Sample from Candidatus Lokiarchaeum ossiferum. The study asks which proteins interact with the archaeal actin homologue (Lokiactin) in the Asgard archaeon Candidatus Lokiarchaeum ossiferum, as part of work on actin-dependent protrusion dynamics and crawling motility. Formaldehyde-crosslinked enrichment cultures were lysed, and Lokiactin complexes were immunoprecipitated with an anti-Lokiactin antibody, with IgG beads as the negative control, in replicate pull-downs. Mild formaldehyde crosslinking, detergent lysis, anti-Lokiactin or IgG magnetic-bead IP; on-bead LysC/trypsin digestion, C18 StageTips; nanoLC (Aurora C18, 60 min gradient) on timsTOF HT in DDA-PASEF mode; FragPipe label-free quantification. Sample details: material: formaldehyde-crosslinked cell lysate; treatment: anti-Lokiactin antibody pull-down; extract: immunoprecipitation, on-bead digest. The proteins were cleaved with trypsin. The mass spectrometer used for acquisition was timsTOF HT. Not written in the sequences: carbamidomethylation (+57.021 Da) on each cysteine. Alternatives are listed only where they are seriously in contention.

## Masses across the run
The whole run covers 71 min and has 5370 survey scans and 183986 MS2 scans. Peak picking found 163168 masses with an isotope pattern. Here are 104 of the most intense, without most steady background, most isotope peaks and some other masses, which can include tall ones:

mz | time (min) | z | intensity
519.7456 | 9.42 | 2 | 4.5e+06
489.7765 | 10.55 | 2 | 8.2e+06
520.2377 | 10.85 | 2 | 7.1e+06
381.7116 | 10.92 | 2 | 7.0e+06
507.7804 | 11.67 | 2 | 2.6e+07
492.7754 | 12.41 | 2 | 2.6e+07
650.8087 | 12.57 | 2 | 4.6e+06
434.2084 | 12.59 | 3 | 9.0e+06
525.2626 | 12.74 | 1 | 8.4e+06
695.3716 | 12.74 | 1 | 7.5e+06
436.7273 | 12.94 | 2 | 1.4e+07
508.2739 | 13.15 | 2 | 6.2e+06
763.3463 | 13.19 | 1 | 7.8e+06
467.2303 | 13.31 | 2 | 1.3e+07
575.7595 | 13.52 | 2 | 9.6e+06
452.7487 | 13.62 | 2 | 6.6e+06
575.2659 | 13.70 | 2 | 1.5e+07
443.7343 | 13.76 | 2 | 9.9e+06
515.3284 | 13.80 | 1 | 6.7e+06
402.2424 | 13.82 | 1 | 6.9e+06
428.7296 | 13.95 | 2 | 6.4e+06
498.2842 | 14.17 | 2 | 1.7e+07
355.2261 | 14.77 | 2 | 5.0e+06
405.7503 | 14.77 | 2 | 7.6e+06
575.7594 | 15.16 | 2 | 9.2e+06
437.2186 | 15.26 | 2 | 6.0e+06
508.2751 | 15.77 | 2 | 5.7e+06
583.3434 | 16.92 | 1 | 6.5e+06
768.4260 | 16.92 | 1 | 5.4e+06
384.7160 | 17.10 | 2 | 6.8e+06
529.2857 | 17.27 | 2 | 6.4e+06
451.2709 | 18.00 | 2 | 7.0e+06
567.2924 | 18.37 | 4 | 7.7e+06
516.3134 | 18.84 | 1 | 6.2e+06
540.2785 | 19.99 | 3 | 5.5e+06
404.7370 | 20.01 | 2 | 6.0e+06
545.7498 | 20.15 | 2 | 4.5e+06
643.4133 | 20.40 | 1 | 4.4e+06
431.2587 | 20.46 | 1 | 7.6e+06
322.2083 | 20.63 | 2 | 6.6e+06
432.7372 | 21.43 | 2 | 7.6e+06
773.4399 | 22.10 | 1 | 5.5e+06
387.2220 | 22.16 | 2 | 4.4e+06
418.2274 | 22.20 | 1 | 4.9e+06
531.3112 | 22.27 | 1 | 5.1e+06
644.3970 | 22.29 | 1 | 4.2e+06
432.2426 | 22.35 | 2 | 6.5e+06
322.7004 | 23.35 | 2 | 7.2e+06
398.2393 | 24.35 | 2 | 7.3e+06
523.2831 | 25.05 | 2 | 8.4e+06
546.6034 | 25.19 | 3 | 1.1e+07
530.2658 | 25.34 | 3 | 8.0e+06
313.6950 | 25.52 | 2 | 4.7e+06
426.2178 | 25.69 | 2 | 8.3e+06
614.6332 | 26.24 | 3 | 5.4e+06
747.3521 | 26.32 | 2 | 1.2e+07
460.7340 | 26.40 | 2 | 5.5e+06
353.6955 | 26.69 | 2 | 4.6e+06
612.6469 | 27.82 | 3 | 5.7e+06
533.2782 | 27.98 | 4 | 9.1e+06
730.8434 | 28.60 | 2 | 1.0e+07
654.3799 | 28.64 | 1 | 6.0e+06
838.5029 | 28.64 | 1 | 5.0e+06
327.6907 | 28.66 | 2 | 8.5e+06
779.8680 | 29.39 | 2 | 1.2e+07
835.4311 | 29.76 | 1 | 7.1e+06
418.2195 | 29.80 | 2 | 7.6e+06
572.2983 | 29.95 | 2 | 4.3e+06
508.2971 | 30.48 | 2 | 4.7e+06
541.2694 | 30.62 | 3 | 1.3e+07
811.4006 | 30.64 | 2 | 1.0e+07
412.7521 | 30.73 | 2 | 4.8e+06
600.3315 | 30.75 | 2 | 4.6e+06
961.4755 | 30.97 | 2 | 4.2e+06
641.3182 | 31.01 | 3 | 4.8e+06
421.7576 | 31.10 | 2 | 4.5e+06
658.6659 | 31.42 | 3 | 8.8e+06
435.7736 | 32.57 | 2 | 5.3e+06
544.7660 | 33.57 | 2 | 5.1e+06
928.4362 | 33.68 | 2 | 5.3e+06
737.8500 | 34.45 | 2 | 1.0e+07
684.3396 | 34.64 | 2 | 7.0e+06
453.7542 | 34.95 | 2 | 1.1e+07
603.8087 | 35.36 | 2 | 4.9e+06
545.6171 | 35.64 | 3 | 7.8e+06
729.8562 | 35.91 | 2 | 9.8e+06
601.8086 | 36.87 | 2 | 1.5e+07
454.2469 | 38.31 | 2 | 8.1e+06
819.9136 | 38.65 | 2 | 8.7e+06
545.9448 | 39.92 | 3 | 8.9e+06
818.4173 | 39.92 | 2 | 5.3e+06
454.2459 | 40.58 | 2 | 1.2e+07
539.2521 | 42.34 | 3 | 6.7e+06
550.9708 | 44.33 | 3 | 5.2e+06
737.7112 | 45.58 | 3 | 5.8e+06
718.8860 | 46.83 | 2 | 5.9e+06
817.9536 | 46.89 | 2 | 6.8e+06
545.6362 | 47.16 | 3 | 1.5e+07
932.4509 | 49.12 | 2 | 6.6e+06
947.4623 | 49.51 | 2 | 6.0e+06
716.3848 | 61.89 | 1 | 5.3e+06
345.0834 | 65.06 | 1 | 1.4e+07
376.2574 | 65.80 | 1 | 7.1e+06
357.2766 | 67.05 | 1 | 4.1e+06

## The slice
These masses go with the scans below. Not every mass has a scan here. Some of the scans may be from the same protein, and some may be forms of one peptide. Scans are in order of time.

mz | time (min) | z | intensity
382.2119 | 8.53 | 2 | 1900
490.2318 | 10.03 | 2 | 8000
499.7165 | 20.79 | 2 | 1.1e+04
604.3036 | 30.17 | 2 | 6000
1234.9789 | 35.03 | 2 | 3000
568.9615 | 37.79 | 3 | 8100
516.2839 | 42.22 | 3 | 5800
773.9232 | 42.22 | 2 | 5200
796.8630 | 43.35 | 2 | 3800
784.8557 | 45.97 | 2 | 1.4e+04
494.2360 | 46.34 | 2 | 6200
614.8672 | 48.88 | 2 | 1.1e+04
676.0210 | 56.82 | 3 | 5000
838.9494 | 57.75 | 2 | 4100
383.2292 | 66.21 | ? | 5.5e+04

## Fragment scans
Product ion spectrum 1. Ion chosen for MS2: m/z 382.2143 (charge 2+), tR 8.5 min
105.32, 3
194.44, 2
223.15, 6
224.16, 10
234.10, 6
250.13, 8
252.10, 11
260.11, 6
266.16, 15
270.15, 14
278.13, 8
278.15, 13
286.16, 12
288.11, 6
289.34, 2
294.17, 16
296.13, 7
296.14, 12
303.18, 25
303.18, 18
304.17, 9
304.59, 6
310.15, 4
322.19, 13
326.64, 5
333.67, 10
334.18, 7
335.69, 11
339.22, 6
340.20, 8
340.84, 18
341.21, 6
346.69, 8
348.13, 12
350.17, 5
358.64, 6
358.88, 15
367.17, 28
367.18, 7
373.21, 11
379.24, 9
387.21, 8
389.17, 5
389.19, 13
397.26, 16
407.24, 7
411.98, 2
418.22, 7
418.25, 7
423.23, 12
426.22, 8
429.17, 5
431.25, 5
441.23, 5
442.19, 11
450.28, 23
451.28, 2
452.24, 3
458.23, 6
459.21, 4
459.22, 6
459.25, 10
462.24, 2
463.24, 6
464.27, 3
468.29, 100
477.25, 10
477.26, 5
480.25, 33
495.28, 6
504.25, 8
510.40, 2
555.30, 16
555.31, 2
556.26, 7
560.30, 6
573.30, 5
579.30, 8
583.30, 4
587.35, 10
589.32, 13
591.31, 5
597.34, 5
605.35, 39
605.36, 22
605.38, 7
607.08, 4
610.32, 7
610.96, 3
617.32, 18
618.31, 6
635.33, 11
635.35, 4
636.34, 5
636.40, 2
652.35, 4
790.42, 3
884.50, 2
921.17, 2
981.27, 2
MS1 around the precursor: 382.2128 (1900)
Likeliest peptide: GTHALHK
Reliability: high
Labelled peaks:
| m/z | ion |
|---|---|
| 397.26 | y3 |
| 468.29 | y4 |
| 605.36 | y5 |
| 303.18 | y5²⁺ |
| 296.14 | b3 |
| 367.17 | b4 |
| 480.25 | b5 |
| 617.32 | b6 |
| 379.24 | y3-H2O |
| 450.28 | y4-H2O |
| 278.13 | b3-H2O |
| 373.21 | precursor-H2O²⁺ |
| 322.19 | internal HAL |
| 459.25 | internal HALH |

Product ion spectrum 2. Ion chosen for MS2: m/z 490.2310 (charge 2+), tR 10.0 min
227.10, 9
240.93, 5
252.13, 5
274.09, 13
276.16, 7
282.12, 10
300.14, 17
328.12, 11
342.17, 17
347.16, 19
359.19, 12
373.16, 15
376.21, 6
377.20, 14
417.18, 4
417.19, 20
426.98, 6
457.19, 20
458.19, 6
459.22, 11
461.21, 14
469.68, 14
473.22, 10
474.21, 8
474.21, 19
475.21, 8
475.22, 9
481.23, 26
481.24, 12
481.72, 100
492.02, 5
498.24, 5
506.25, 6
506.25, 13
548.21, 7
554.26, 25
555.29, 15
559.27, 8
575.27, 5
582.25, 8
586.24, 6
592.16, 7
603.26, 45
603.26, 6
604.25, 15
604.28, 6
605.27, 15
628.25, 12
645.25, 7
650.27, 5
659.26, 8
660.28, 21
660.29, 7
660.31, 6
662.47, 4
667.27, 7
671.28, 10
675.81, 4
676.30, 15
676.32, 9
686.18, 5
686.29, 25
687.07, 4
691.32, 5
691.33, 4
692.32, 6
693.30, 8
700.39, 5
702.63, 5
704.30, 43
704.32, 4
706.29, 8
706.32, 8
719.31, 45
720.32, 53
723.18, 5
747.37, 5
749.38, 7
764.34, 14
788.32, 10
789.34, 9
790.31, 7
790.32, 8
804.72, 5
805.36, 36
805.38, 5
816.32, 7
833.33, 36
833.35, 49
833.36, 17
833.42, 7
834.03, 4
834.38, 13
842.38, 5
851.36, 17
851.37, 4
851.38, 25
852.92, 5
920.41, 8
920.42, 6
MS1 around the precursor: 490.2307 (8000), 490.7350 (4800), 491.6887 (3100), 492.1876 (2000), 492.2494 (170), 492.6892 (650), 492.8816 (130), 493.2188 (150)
Likeliest peptide: RMADETEK
Reliability: very high
Labelled peaks:
| m/z | ion |
|---|---|
| 276.16 | y2 |
| 377.20 | y3 |
| 506.25 | y4 |
| 692.32 | y6 |
| 359.19 | b3 |
| 474.21 | b4 |
| 603.26 | b5 |
| 704.30 | b6 |
| 833.35 | b7 |
| 417.18 | b7²⁺ |
| 603.26 | y5-H2O |
| 604.25 | y5-NH3 |
| 457.19 | b4-NH3 |
| 816.32 | b7-NH3 |
| 805.36 | a7 |
| 481.23 | precursor-H2O²⁺ |
| 481.72 | precursor-NH3²⁺ |

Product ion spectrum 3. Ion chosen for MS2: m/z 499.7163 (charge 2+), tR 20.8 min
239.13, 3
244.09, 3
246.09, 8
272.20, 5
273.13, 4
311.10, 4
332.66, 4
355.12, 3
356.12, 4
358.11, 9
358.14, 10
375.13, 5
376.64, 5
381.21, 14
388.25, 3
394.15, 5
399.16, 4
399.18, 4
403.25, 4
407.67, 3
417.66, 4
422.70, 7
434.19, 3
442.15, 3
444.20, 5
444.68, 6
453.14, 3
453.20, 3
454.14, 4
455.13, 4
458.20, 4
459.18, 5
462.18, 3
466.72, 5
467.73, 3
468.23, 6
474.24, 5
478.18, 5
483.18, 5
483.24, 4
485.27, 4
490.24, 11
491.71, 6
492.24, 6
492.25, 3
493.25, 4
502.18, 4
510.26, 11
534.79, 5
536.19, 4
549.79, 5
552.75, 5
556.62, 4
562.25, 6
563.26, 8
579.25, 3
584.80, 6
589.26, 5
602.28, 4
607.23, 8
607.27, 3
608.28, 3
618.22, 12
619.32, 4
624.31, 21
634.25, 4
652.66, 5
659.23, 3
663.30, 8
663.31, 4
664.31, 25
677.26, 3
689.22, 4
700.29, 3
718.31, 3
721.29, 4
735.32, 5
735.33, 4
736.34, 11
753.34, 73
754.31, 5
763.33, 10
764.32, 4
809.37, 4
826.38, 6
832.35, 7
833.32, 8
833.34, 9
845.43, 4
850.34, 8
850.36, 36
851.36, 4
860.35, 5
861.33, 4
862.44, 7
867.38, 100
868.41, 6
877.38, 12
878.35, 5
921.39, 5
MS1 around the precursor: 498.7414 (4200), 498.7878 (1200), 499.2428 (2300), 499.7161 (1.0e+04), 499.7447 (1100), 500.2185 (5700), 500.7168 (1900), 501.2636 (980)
Likeliest peptide: MNENEFSK
Reliability: very high
Labelled peaks:
| m/z | ion |
|---|---|
| 381.21 | y3 |
| 510.26 | y4 |
| 624.31 | y5 |
| 753.34 | y6 |
| 867.38 | y7 |
| 434.19 | y7²⁺ |
| 246.09 | b2 |
| 375.13 | b3 |
| 618.22 | b5 |
| 492.25 | y4-H2O |
| 607.27 | y5-NH3 |
| 735.33 | y6-H2O |
| 850.36 | y7-NH3 |
| 358.11 | b3-NH3 |
| 358.14 | internal NEN |

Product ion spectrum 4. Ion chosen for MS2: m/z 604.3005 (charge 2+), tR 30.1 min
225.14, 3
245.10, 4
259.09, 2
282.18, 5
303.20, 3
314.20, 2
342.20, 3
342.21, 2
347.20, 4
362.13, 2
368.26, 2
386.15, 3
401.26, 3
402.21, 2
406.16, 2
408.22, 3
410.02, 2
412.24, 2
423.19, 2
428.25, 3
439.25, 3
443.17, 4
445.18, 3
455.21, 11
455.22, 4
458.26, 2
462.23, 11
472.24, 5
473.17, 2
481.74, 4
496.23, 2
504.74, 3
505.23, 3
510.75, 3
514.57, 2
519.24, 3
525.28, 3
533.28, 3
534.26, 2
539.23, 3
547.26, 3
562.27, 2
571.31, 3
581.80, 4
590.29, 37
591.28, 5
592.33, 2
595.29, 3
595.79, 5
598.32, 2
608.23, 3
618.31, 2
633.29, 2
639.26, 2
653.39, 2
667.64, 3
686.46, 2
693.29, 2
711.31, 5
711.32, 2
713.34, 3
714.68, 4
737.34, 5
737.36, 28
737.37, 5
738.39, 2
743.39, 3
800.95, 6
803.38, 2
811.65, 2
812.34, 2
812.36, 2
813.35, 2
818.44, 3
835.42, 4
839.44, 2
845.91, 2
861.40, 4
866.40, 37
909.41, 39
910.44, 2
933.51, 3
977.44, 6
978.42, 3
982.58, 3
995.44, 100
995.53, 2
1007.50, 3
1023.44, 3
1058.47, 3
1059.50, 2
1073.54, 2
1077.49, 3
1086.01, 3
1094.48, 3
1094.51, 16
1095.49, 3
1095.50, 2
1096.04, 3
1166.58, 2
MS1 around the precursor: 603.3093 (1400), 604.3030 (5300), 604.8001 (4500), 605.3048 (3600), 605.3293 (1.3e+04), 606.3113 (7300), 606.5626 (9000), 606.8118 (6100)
Likeliest peptide: IVEEFGADTAR
Reliability: very high
Labelled peaks:
| m/z | ion |
|---|---|
| 347.20 | y3 |
| 462.23 | y4 |
| 533.28 | y5 |
| 590.29 | y6 |
| 737.36 | y7 |
| 866.40 | y8 |
| 995.44 | y9 |
| 1094.51 | y10 |
| 342.20 | b3 |
| 618.31 | b5 |
| 861.40 | b8 |
| 977.44 | y9-H2O |
| 978.42 | y9-NH3 |
| 1077.49 | y10-NH3 |
| 314.20 | a3 |
| 595.29 | precursor-H2O²⁺ |
| 595.79 | precursor-NH3²⁺ |
| 259.09 | internal EE |
| 406.16 | internal EEF |
| 505.23 | internal VEEF |

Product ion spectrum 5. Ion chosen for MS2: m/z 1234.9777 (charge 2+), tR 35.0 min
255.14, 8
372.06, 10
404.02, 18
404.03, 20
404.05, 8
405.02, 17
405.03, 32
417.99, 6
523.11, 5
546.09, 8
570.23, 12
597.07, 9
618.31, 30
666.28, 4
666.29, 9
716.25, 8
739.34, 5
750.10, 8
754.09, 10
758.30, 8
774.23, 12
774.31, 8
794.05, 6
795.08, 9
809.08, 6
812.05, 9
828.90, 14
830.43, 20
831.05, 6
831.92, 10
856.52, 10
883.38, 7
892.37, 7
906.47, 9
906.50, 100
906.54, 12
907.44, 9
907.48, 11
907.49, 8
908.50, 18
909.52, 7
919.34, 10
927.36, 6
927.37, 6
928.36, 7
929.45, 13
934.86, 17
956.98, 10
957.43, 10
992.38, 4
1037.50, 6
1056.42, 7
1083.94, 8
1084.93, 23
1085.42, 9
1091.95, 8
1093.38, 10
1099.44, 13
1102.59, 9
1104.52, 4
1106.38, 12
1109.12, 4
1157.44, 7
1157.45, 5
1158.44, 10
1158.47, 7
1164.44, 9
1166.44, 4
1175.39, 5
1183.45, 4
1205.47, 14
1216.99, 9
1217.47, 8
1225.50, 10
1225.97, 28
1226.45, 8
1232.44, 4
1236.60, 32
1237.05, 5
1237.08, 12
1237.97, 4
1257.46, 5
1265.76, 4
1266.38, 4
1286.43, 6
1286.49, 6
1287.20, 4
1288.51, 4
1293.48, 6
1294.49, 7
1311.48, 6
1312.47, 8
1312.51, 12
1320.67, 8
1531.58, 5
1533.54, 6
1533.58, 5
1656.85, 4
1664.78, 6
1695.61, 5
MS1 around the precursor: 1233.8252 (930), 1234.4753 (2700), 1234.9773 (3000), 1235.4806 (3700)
Likeliest peptide: EGNWTGEYNMETETCNTCGSK at M+1
Reliability: high
Labelled peaks:
| m/z | ion |
|---|---|
| 666.28 | y6 |
| 927.36 | y8 |
| 1056.42 | y9 |
| 1157.45 | y10 |
| 1286.49 | y11 |
| 1531.58 | y13 |
| 774.31 | b7 |
| 1311.48 | b11 |
| 570.23 | b5-H2O |
| 919.34 | b8-H2O |
| 1164.44 | b10-H2O |
| 1293.48 | b11-H2O |
| 1294.49 | b11-NH3 |
| 1225.97 | precursor-NH3²⁺ |
| 928.36 | y8 iso1 |
| 1158.47 | y10 iso1 |

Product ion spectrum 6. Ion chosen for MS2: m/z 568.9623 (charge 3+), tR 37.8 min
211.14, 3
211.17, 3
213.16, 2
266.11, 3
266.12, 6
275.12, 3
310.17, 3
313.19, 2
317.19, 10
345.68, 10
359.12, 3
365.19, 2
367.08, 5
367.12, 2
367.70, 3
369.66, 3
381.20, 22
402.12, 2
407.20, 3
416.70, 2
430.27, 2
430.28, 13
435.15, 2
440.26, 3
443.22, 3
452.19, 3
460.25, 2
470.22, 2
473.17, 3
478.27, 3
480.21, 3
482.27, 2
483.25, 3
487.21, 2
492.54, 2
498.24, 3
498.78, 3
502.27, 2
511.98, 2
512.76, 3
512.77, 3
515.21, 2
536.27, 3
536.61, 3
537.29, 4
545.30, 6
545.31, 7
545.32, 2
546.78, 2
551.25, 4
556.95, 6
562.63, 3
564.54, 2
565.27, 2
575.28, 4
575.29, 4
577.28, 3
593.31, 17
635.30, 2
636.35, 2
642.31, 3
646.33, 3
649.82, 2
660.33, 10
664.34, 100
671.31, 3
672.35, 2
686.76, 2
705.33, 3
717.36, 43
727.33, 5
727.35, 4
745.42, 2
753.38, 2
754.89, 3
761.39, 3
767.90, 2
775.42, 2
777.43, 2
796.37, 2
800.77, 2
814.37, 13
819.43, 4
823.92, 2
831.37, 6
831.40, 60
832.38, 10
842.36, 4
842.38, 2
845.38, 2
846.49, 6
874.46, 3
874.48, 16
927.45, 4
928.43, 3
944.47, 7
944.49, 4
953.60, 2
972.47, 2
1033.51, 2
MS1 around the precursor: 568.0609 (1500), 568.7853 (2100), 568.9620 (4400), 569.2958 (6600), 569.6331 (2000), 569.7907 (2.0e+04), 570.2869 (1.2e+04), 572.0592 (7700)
Likeliest peptide: GAHVLDAPINGDDLAAR
Reliability: very high
Labelled peaks:
| m/z | ion |
|---|---|
| 317.19 | y3 |
| 430.28 | y4 |
| 545.31 | y5 |
| 660.33 | y6 |
| 717.36 | y7 |
| 831.40 | y8 |
| 944.47 | y9 |
| 266.12 | b3 |
| 365.19 | b4 |
| 478.27 | b5 |
| 593.31 | b6 |
| 664.34 | b7 |
| 761.39 | b8 |
| 381.20 | b8²⁺ |
| 874.48 | b9 |
| 642.31 | y6-H2O |
| 814.37 | y8-NH3 |
| 407.20 | y8-H2O²⁺ |
| 927.45 | y9-NH3 |
| 512.76 | y10-NH3²⁺ |
| 575.29 | b6-H2O |
| 646.33 | b7-H2O |
| 636.35 | a7 |
| 846.49 | a9 |
| 213.16 | internal VL |

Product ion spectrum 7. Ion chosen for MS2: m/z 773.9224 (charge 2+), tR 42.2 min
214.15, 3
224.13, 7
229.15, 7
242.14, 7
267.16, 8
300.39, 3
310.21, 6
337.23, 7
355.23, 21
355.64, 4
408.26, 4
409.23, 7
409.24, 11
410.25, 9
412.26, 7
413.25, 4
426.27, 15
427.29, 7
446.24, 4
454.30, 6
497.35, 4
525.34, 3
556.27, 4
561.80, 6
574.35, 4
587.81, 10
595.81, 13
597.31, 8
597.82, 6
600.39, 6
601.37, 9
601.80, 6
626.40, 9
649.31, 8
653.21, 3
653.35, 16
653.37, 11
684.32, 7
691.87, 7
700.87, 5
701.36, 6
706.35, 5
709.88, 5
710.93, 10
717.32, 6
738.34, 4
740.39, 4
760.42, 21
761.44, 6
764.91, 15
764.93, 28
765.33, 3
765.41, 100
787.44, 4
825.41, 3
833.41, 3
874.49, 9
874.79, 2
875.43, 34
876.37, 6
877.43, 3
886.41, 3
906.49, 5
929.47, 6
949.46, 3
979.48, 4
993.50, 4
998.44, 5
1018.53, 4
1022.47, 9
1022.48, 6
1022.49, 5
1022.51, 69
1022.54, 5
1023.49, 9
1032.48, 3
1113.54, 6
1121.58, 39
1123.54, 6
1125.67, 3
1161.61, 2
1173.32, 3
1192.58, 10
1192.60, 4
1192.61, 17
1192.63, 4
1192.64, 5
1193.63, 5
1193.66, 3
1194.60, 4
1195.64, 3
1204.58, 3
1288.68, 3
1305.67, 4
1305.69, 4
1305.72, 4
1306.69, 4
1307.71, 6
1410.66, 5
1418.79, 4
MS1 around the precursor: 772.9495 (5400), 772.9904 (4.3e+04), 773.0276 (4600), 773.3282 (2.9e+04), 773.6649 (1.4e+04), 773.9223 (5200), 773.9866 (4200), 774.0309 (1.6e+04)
Likeliest peptide: QIIAVFDCSRPIK
Reliability: very high
Labelled peaks:
| m/z | ion |
|---|---|
| 600.39 | y5 |
| 760.42 | y6 |
| 875.43 | y7 |
| 1022.51 | y8 |
| 1121.58 | y9 |
| 1192.61 | y10 |
| 1305.69 | y11 |
| 653.35 | y11²⁺ |
| 1418.79 | y12 |
| 709.88 | y12²⁺ |
| 355.23 | b3 |
| 426.27 | b4 |
| 525.34 | b5 |
| 787.44 | b7 |
| 595.81 | b10²⁺ |
| 700.87 | b12²⁺ |
| 587.81 | y10-H2O²⁺ |
| 1288.68 | y11-NH3 |
| 337.23 | b3-H2O |
| 408.26 | b4-H2O |
| 409.24 | b4-NH3 |
| 929.47 | b8-H2O |
| 691.87 | b12-H2O²⁺ |
| 497.35 | a5 |
| 764.91 | precursor-H2O²⁺ |
| 765.41 | precursor-NH3²⁺ |
| 1306.69 | y11 iso1 |

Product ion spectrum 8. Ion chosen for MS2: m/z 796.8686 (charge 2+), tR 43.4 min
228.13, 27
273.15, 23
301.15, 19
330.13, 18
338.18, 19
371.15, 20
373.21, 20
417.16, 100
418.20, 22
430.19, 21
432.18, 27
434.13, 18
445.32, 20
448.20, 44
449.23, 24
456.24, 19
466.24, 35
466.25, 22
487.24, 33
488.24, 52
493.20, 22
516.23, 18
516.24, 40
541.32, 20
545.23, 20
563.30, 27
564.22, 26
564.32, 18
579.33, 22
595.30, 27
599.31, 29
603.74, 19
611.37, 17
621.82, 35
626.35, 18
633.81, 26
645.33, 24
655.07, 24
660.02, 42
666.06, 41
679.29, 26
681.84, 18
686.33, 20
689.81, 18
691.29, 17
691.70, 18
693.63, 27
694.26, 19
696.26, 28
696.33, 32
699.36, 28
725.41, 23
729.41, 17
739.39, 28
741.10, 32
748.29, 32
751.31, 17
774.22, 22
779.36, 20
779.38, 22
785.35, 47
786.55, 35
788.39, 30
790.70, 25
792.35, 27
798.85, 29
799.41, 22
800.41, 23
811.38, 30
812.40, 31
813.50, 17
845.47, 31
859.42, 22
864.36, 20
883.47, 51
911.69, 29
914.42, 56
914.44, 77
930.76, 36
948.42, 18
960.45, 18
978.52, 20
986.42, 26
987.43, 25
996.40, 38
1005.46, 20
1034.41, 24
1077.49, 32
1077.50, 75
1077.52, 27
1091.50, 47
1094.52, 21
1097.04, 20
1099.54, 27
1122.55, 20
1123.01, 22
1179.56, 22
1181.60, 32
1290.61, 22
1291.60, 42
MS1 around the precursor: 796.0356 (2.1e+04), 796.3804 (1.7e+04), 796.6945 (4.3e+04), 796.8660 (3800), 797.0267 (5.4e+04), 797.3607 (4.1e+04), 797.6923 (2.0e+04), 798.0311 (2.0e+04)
Likeliest peptide: DSVDVYDGYIQYR
Reliability: very high
Labelled peaks:
| m/z | ion |
|---|---|
| 338.18 | y2 |
| 466.24 | y3 |
| 579.33 | y4 |
| 799.41 | y6 |
| 914.44 | y7 |
| 1077.50 | y8 |
| 1291.60 | y10 |
| 417.16 | b4 |
| 516.23 | b5 |
| 679.29 | b6 |
| 996.40 | b9-H2O |
| 488.24 | a5 |

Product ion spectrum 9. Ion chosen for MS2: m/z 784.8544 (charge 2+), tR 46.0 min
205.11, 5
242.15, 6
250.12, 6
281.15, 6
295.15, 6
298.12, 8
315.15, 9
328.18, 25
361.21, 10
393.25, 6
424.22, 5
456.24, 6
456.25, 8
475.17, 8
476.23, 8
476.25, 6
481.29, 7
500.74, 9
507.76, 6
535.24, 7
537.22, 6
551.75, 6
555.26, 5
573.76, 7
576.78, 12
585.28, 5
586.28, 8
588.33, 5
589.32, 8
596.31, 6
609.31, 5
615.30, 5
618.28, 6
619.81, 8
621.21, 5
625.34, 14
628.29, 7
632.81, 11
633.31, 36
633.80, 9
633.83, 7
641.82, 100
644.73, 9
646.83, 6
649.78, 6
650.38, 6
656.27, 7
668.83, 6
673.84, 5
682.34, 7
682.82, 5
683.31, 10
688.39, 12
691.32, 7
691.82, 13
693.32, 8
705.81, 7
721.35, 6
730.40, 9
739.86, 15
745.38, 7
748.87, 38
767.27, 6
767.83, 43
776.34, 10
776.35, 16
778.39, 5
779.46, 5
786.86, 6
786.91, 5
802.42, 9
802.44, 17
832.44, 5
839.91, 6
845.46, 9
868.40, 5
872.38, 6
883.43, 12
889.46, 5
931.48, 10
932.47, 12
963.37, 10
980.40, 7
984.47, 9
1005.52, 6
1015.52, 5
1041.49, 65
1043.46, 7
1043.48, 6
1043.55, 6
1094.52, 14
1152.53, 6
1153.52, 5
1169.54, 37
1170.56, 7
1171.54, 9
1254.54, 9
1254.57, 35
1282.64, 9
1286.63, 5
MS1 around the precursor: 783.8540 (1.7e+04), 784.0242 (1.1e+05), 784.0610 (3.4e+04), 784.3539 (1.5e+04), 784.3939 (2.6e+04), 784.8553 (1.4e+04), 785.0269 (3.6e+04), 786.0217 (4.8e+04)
Likeliest peptide: WQCYENVLDDVK
Reliability: very high
Labelled peaks:
| m/z | ion |
|---|---|
| 361.21 | y3 |
| 476.23 | y4 |
| 589.32 | y5 |
| 688.39 | y6 |
| 802.44 | y7 |
| 931.48 | y8 |
| 1094.52 | y9 |
| 1254.57 | y10 |
| 691.82 | y11²⁺ |
| 315.15 | b2 |
| 475.17 | b3 |
| 767.27 | b5 |
| 980.40 | b7 |
| 682.82 | y11-H2O²⁺ |
| 683.31 | y11-NH3²⁺ |
| 298.12 | b2-NH3 |
| 621.21 | b4-NH3 |
| 963.37 | b7-NH3 |
| 776.34 | precursor-NH3²⁺ |

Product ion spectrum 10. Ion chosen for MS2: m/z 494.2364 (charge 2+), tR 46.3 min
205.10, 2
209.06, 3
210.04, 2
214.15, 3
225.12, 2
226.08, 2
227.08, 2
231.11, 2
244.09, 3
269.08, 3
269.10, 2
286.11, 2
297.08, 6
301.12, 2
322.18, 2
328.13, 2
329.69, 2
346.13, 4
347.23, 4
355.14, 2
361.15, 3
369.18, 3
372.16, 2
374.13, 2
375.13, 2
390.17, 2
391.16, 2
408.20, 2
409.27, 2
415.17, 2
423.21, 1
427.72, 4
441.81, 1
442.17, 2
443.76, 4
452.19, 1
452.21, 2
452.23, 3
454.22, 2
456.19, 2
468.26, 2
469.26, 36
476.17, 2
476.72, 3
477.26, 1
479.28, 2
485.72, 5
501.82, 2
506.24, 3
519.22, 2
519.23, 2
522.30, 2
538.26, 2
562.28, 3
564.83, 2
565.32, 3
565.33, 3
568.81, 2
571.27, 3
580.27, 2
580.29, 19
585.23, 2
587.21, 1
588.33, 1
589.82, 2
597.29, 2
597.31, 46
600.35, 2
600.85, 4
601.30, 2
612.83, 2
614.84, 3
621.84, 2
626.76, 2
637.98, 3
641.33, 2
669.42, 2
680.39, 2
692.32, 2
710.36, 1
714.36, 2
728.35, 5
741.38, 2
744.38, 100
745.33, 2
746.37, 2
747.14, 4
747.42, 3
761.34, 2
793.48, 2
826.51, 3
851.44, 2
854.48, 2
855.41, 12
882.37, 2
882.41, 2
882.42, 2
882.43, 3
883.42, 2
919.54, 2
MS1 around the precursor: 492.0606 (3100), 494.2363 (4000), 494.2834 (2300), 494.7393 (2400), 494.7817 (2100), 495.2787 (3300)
Likeliest peptide: DQFQFFR
Reliability: high
Labelled peaks:
| m/z | ion |
|---|---|
| 322.18 | y2 |
| 469.26 | y3 |
| 597.31 | y4 |
| 744.38 | y5 |
| 244.09 | b2 |
| 391.16 | b3 |
| 519.22 | b4 |
| 452.23 | y3-NH3 |
| 580.29 | y4-NH3 |
| 855.41 | y6-NH3 |
| 485.72 | precursor-NH3²⁺ |
| 423.21 | internal FQF |

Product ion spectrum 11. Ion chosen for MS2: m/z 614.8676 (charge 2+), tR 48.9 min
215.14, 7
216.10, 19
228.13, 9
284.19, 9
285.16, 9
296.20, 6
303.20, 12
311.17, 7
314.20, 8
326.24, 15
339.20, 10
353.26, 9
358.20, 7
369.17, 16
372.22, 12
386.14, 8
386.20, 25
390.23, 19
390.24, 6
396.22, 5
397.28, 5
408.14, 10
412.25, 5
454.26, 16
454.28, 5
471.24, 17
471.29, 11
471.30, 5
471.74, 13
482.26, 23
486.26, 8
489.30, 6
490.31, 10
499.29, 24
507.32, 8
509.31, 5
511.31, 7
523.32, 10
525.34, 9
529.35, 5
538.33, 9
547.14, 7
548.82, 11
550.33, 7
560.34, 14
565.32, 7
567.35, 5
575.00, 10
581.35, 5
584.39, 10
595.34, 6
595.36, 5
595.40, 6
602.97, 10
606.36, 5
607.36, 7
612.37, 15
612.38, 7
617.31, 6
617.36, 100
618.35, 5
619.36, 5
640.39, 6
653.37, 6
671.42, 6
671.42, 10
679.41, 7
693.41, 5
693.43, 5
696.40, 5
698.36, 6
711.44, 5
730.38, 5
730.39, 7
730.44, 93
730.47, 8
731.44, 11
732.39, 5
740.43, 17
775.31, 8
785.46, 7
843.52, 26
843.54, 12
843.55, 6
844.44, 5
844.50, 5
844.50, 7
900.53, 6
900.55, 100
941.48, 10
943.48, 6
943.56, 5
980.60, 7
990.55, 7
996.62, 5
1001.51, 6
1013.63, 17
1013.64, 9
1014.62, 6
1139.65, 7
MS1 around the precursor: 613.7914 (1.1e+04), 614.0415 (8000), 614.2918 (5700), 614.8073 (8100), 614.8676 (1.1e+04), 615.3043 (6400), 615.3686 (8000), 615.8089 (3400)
Likeliest peptide: TNLGLLGAVSVGK
Reliability: very high
Labelled peaks:
| m/z | ion |
|---|---|
| 303.20 | y3 |
| 390.23 | y4 |
| 489.30 | y5 |
| 560.34 | y6 |
| 617.36 | y7 |
| 730.44 | y8 |
| 843.52 | y9 |
| 900.55 | y10 |
| 1013.64 | y11 |
| 507.32 | y11²⁺ |
| 216.10 | b2 |
| 386.20 | b4 |
| 499.29 | b5 |
| 612.37 | b6 |
| 740.43 | b8 |
| 372.22 | y4-H2O |
| 471.29 | y5-H2O |
| 996.62 | y11-NH3 |
| 311.17 | b3-H2O |
| 369.17 | b4-NH3 |
| 482.26 | b5-NH3 |
| 595.34 | b6-NH3 |
| 606.36 | precursor-NH3²⁺ |
| 228.13 | internal NL |
| 285.16 | internal NLG |

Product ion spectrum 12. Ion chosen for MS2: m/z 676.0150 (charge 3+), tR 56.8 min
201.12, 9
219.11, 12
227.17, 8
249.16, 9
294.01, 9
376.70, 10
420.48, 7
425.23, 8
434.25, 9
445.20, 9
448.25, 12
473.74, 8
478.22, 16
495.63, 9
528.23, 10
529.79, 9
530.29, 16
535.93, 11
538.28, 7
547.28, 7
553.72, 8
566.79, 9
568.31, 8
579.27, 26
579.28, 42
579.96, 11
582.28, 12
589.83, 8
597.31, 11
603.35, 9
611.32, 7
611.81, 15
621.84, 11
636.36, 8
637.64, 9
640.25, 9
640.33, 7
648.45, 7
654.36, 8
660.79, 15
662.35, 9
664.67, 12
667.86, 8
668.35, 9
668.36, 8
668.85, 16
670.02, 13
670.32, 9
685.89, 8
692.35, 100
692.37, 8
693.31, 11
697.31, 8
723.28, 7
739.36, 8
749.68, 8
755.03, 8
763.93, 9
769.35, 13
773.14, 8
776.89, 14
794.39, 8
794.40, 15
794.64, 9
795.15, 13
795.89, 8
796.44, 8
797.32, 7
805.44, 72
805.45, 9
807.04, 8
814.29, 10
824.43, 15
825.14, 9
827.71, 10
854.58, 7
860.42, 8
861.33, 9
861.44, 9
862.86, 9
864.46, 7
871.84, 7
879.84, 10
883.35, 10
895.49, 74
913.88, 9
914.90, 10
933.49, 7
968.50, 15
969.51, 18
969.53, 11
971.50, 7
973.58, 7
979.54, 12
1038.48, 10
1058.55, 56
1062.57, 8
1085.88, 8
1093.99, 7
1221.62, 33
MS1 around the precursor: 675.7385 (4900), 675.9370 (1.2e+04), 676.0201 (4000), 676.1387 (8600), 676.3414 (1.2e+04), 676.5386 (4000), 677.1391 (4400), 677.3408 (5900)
Likeliest peptide: KPEIVADAAYYILTESSR
Reliability: high
Labelled peaks:
| m/z | ion |
|---|---|
| 478.22 | y4 |
| 579.27 | y5 |
| 692.35 | y6 |
| 805.44 | y7 |
| 968.50 | y8 |
| 895.49 | b9 |
| 448.25 | b9²⁺ |
| 1058.55 | b10 |
| 529.79 | b10²⁺ |
| 1221.62 | b11 |
| 611.32 | b11²⁺ |
| 667.86 | b12²⁺ |
| 670.02 | precursor-H2O³⁺ |
| 668.36 | b12²⁺ iso1 |
| 969.51 | y8 iso1 |

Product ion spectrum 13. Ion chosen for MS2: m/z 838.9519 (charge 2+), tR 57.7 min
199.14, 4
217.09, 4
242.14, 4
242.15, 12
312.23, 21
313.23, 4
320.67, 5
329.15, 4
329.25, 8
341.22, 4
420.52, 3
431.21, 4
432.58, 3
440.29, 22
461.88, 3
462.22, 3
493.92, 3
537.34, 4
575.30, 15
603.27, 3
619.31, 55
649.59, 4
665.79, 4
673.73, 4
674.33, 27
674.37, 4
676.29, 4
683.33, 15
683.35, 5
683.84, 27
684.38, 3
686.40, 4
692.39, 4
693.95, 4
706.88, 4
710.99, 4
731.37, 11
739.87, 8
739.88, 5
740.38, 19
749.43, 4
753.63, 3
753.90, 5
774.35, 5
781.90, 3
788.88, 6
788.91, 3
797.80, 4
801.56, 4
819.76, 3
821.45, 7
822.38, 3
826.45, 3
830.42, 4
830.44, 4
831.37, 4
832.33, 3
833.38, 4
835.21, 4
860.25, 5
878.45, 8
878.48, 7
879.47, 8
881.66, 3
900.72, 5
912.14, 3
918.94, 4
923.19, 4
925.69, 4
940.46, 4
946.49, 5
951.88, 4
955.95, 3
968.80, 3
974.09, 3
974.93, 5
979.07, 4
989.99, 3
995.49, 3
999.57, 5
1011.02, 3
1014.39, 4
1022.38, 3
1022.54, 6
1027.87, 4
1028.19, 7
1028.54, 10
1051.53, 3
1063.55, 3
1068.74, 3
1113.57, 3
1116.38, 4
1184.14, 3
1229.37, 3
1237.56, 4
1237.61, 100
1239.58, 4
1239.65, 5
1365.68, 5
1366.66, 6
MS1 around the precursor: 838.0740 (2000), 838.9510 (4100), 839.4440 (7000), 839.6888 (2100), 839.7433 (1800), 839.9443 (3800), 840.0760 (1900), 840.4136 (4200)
Likeliest peptide: VVIQPFDGFVLEGEK
Reliability: very high
Labelled peaks:
| m/z | ion |
|---|---|
| 462.22 | y4 |
| 575.30 | y5 |
| 674.37 | y6 |
| 821.45 | y7 |
| 878.45 | y8 |
| 1237.61 | y11 |
| 619.31 | y11²⁺ |
| 1365.68 | y12 |
| 683.33 | y12²⁺ |
| 739.88 | y13²⁺ |
| 199.14 | b2 |
| 312.23 | b3 |
| 440.29 | b4 |
| 537.34 | b5 |
| 674.33 | y12-H2O²⁺ |
| 731.37 | y13-NH3²⁺ |
| 830.44 | precursor-NH3²⁺ |
| 242.15 | internal IQ |
| 341.22 | internal VIQ |

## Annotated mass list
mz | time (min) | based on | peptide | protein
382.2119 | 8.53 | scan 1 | GTHALHK | 2-hydroxy-3-oxopropionate reductase (A0ABY6HVN7)
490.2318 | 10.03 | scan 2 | RMADETEK | Leucine--tRNA ligase (A0ABY6HPU6)
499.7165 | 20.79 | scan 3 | MNENEFSK | 2-hydroxy-3-oxopropionate reductase (A0ABY6HVN7)
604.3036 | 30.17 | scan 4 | IVEEFGADTAR | Leucine--tRNA ligase (A0ABY6HPU6)
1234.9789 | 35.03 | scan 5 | EGNWTGEYNMETETCNTCGSK at M+1 | Leucine--tRNA ligase (A0ABY6HPU6)
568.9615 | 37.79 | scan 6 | GAHVLDAPINGDDLAAR | 2-hydroxy-3-oxopropionate reductase (A0ABY6HVN7)
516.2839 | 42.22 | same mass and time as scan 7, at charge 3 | QIIAVFDCSRPIK | G domain-containing protein (A0ABY6HW61)
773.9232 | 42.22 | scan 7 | QIIAVFDCSRPIK | G domain-containing protein (A0ABY6HW61)
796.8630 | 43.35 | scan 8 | DSVDVYDGYIQYR | Leucine--tRNA ligase (A0ABY6HPU6)
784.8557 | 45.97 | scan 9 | WQCYENVLDDVK | Leucine--tRNA ligase (A0ABY6HPU6)
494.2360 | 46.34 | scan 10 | DQFQFFR | G domain-containing protein (A0ABY6HW61)
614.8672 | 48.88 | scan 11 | TNLGLLGAVSVGK | G domain-containing protein (A0ABY6HW61)
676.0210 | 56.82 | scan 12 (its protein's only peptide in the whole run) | KPEIVADAAYYILTESSR | L-rhamnose 1-dehydrogenase (NADP(+)) (A0ABY6HMV4) (rests on one peptide)
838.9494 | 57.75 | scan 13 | VVIQPFDGFVLEGEK | Leucine--tRNA ligase (A0ABY6HPU6)
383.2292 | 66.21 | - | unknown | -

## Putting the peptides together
- Scans 1, 3 and 6: 3 peptides of 2-hydroxy-3-oxopropionate reductase (NEF87_002909, A0ABY6HVN7). These scans cover residues 114-130, 278-284 and 289-296 of its 296 residues.
- Scans 2, 4, 5, 8, 9 and 13: 6 peptides of Leucine--tRNA ligase (NEF87_001823, A0ABY6HPU6). These scans cover residues 294-301, 359-373, 595-615, 636-646, 689-701 and 798-809 of its 938 residues.
- Scans 7, 10 and 11: 3 peptides of G domain-containing protein (NEF87_004039, A0ABY6HW61). These scans cover residues 2-14 and 107-126 of its 204 residues.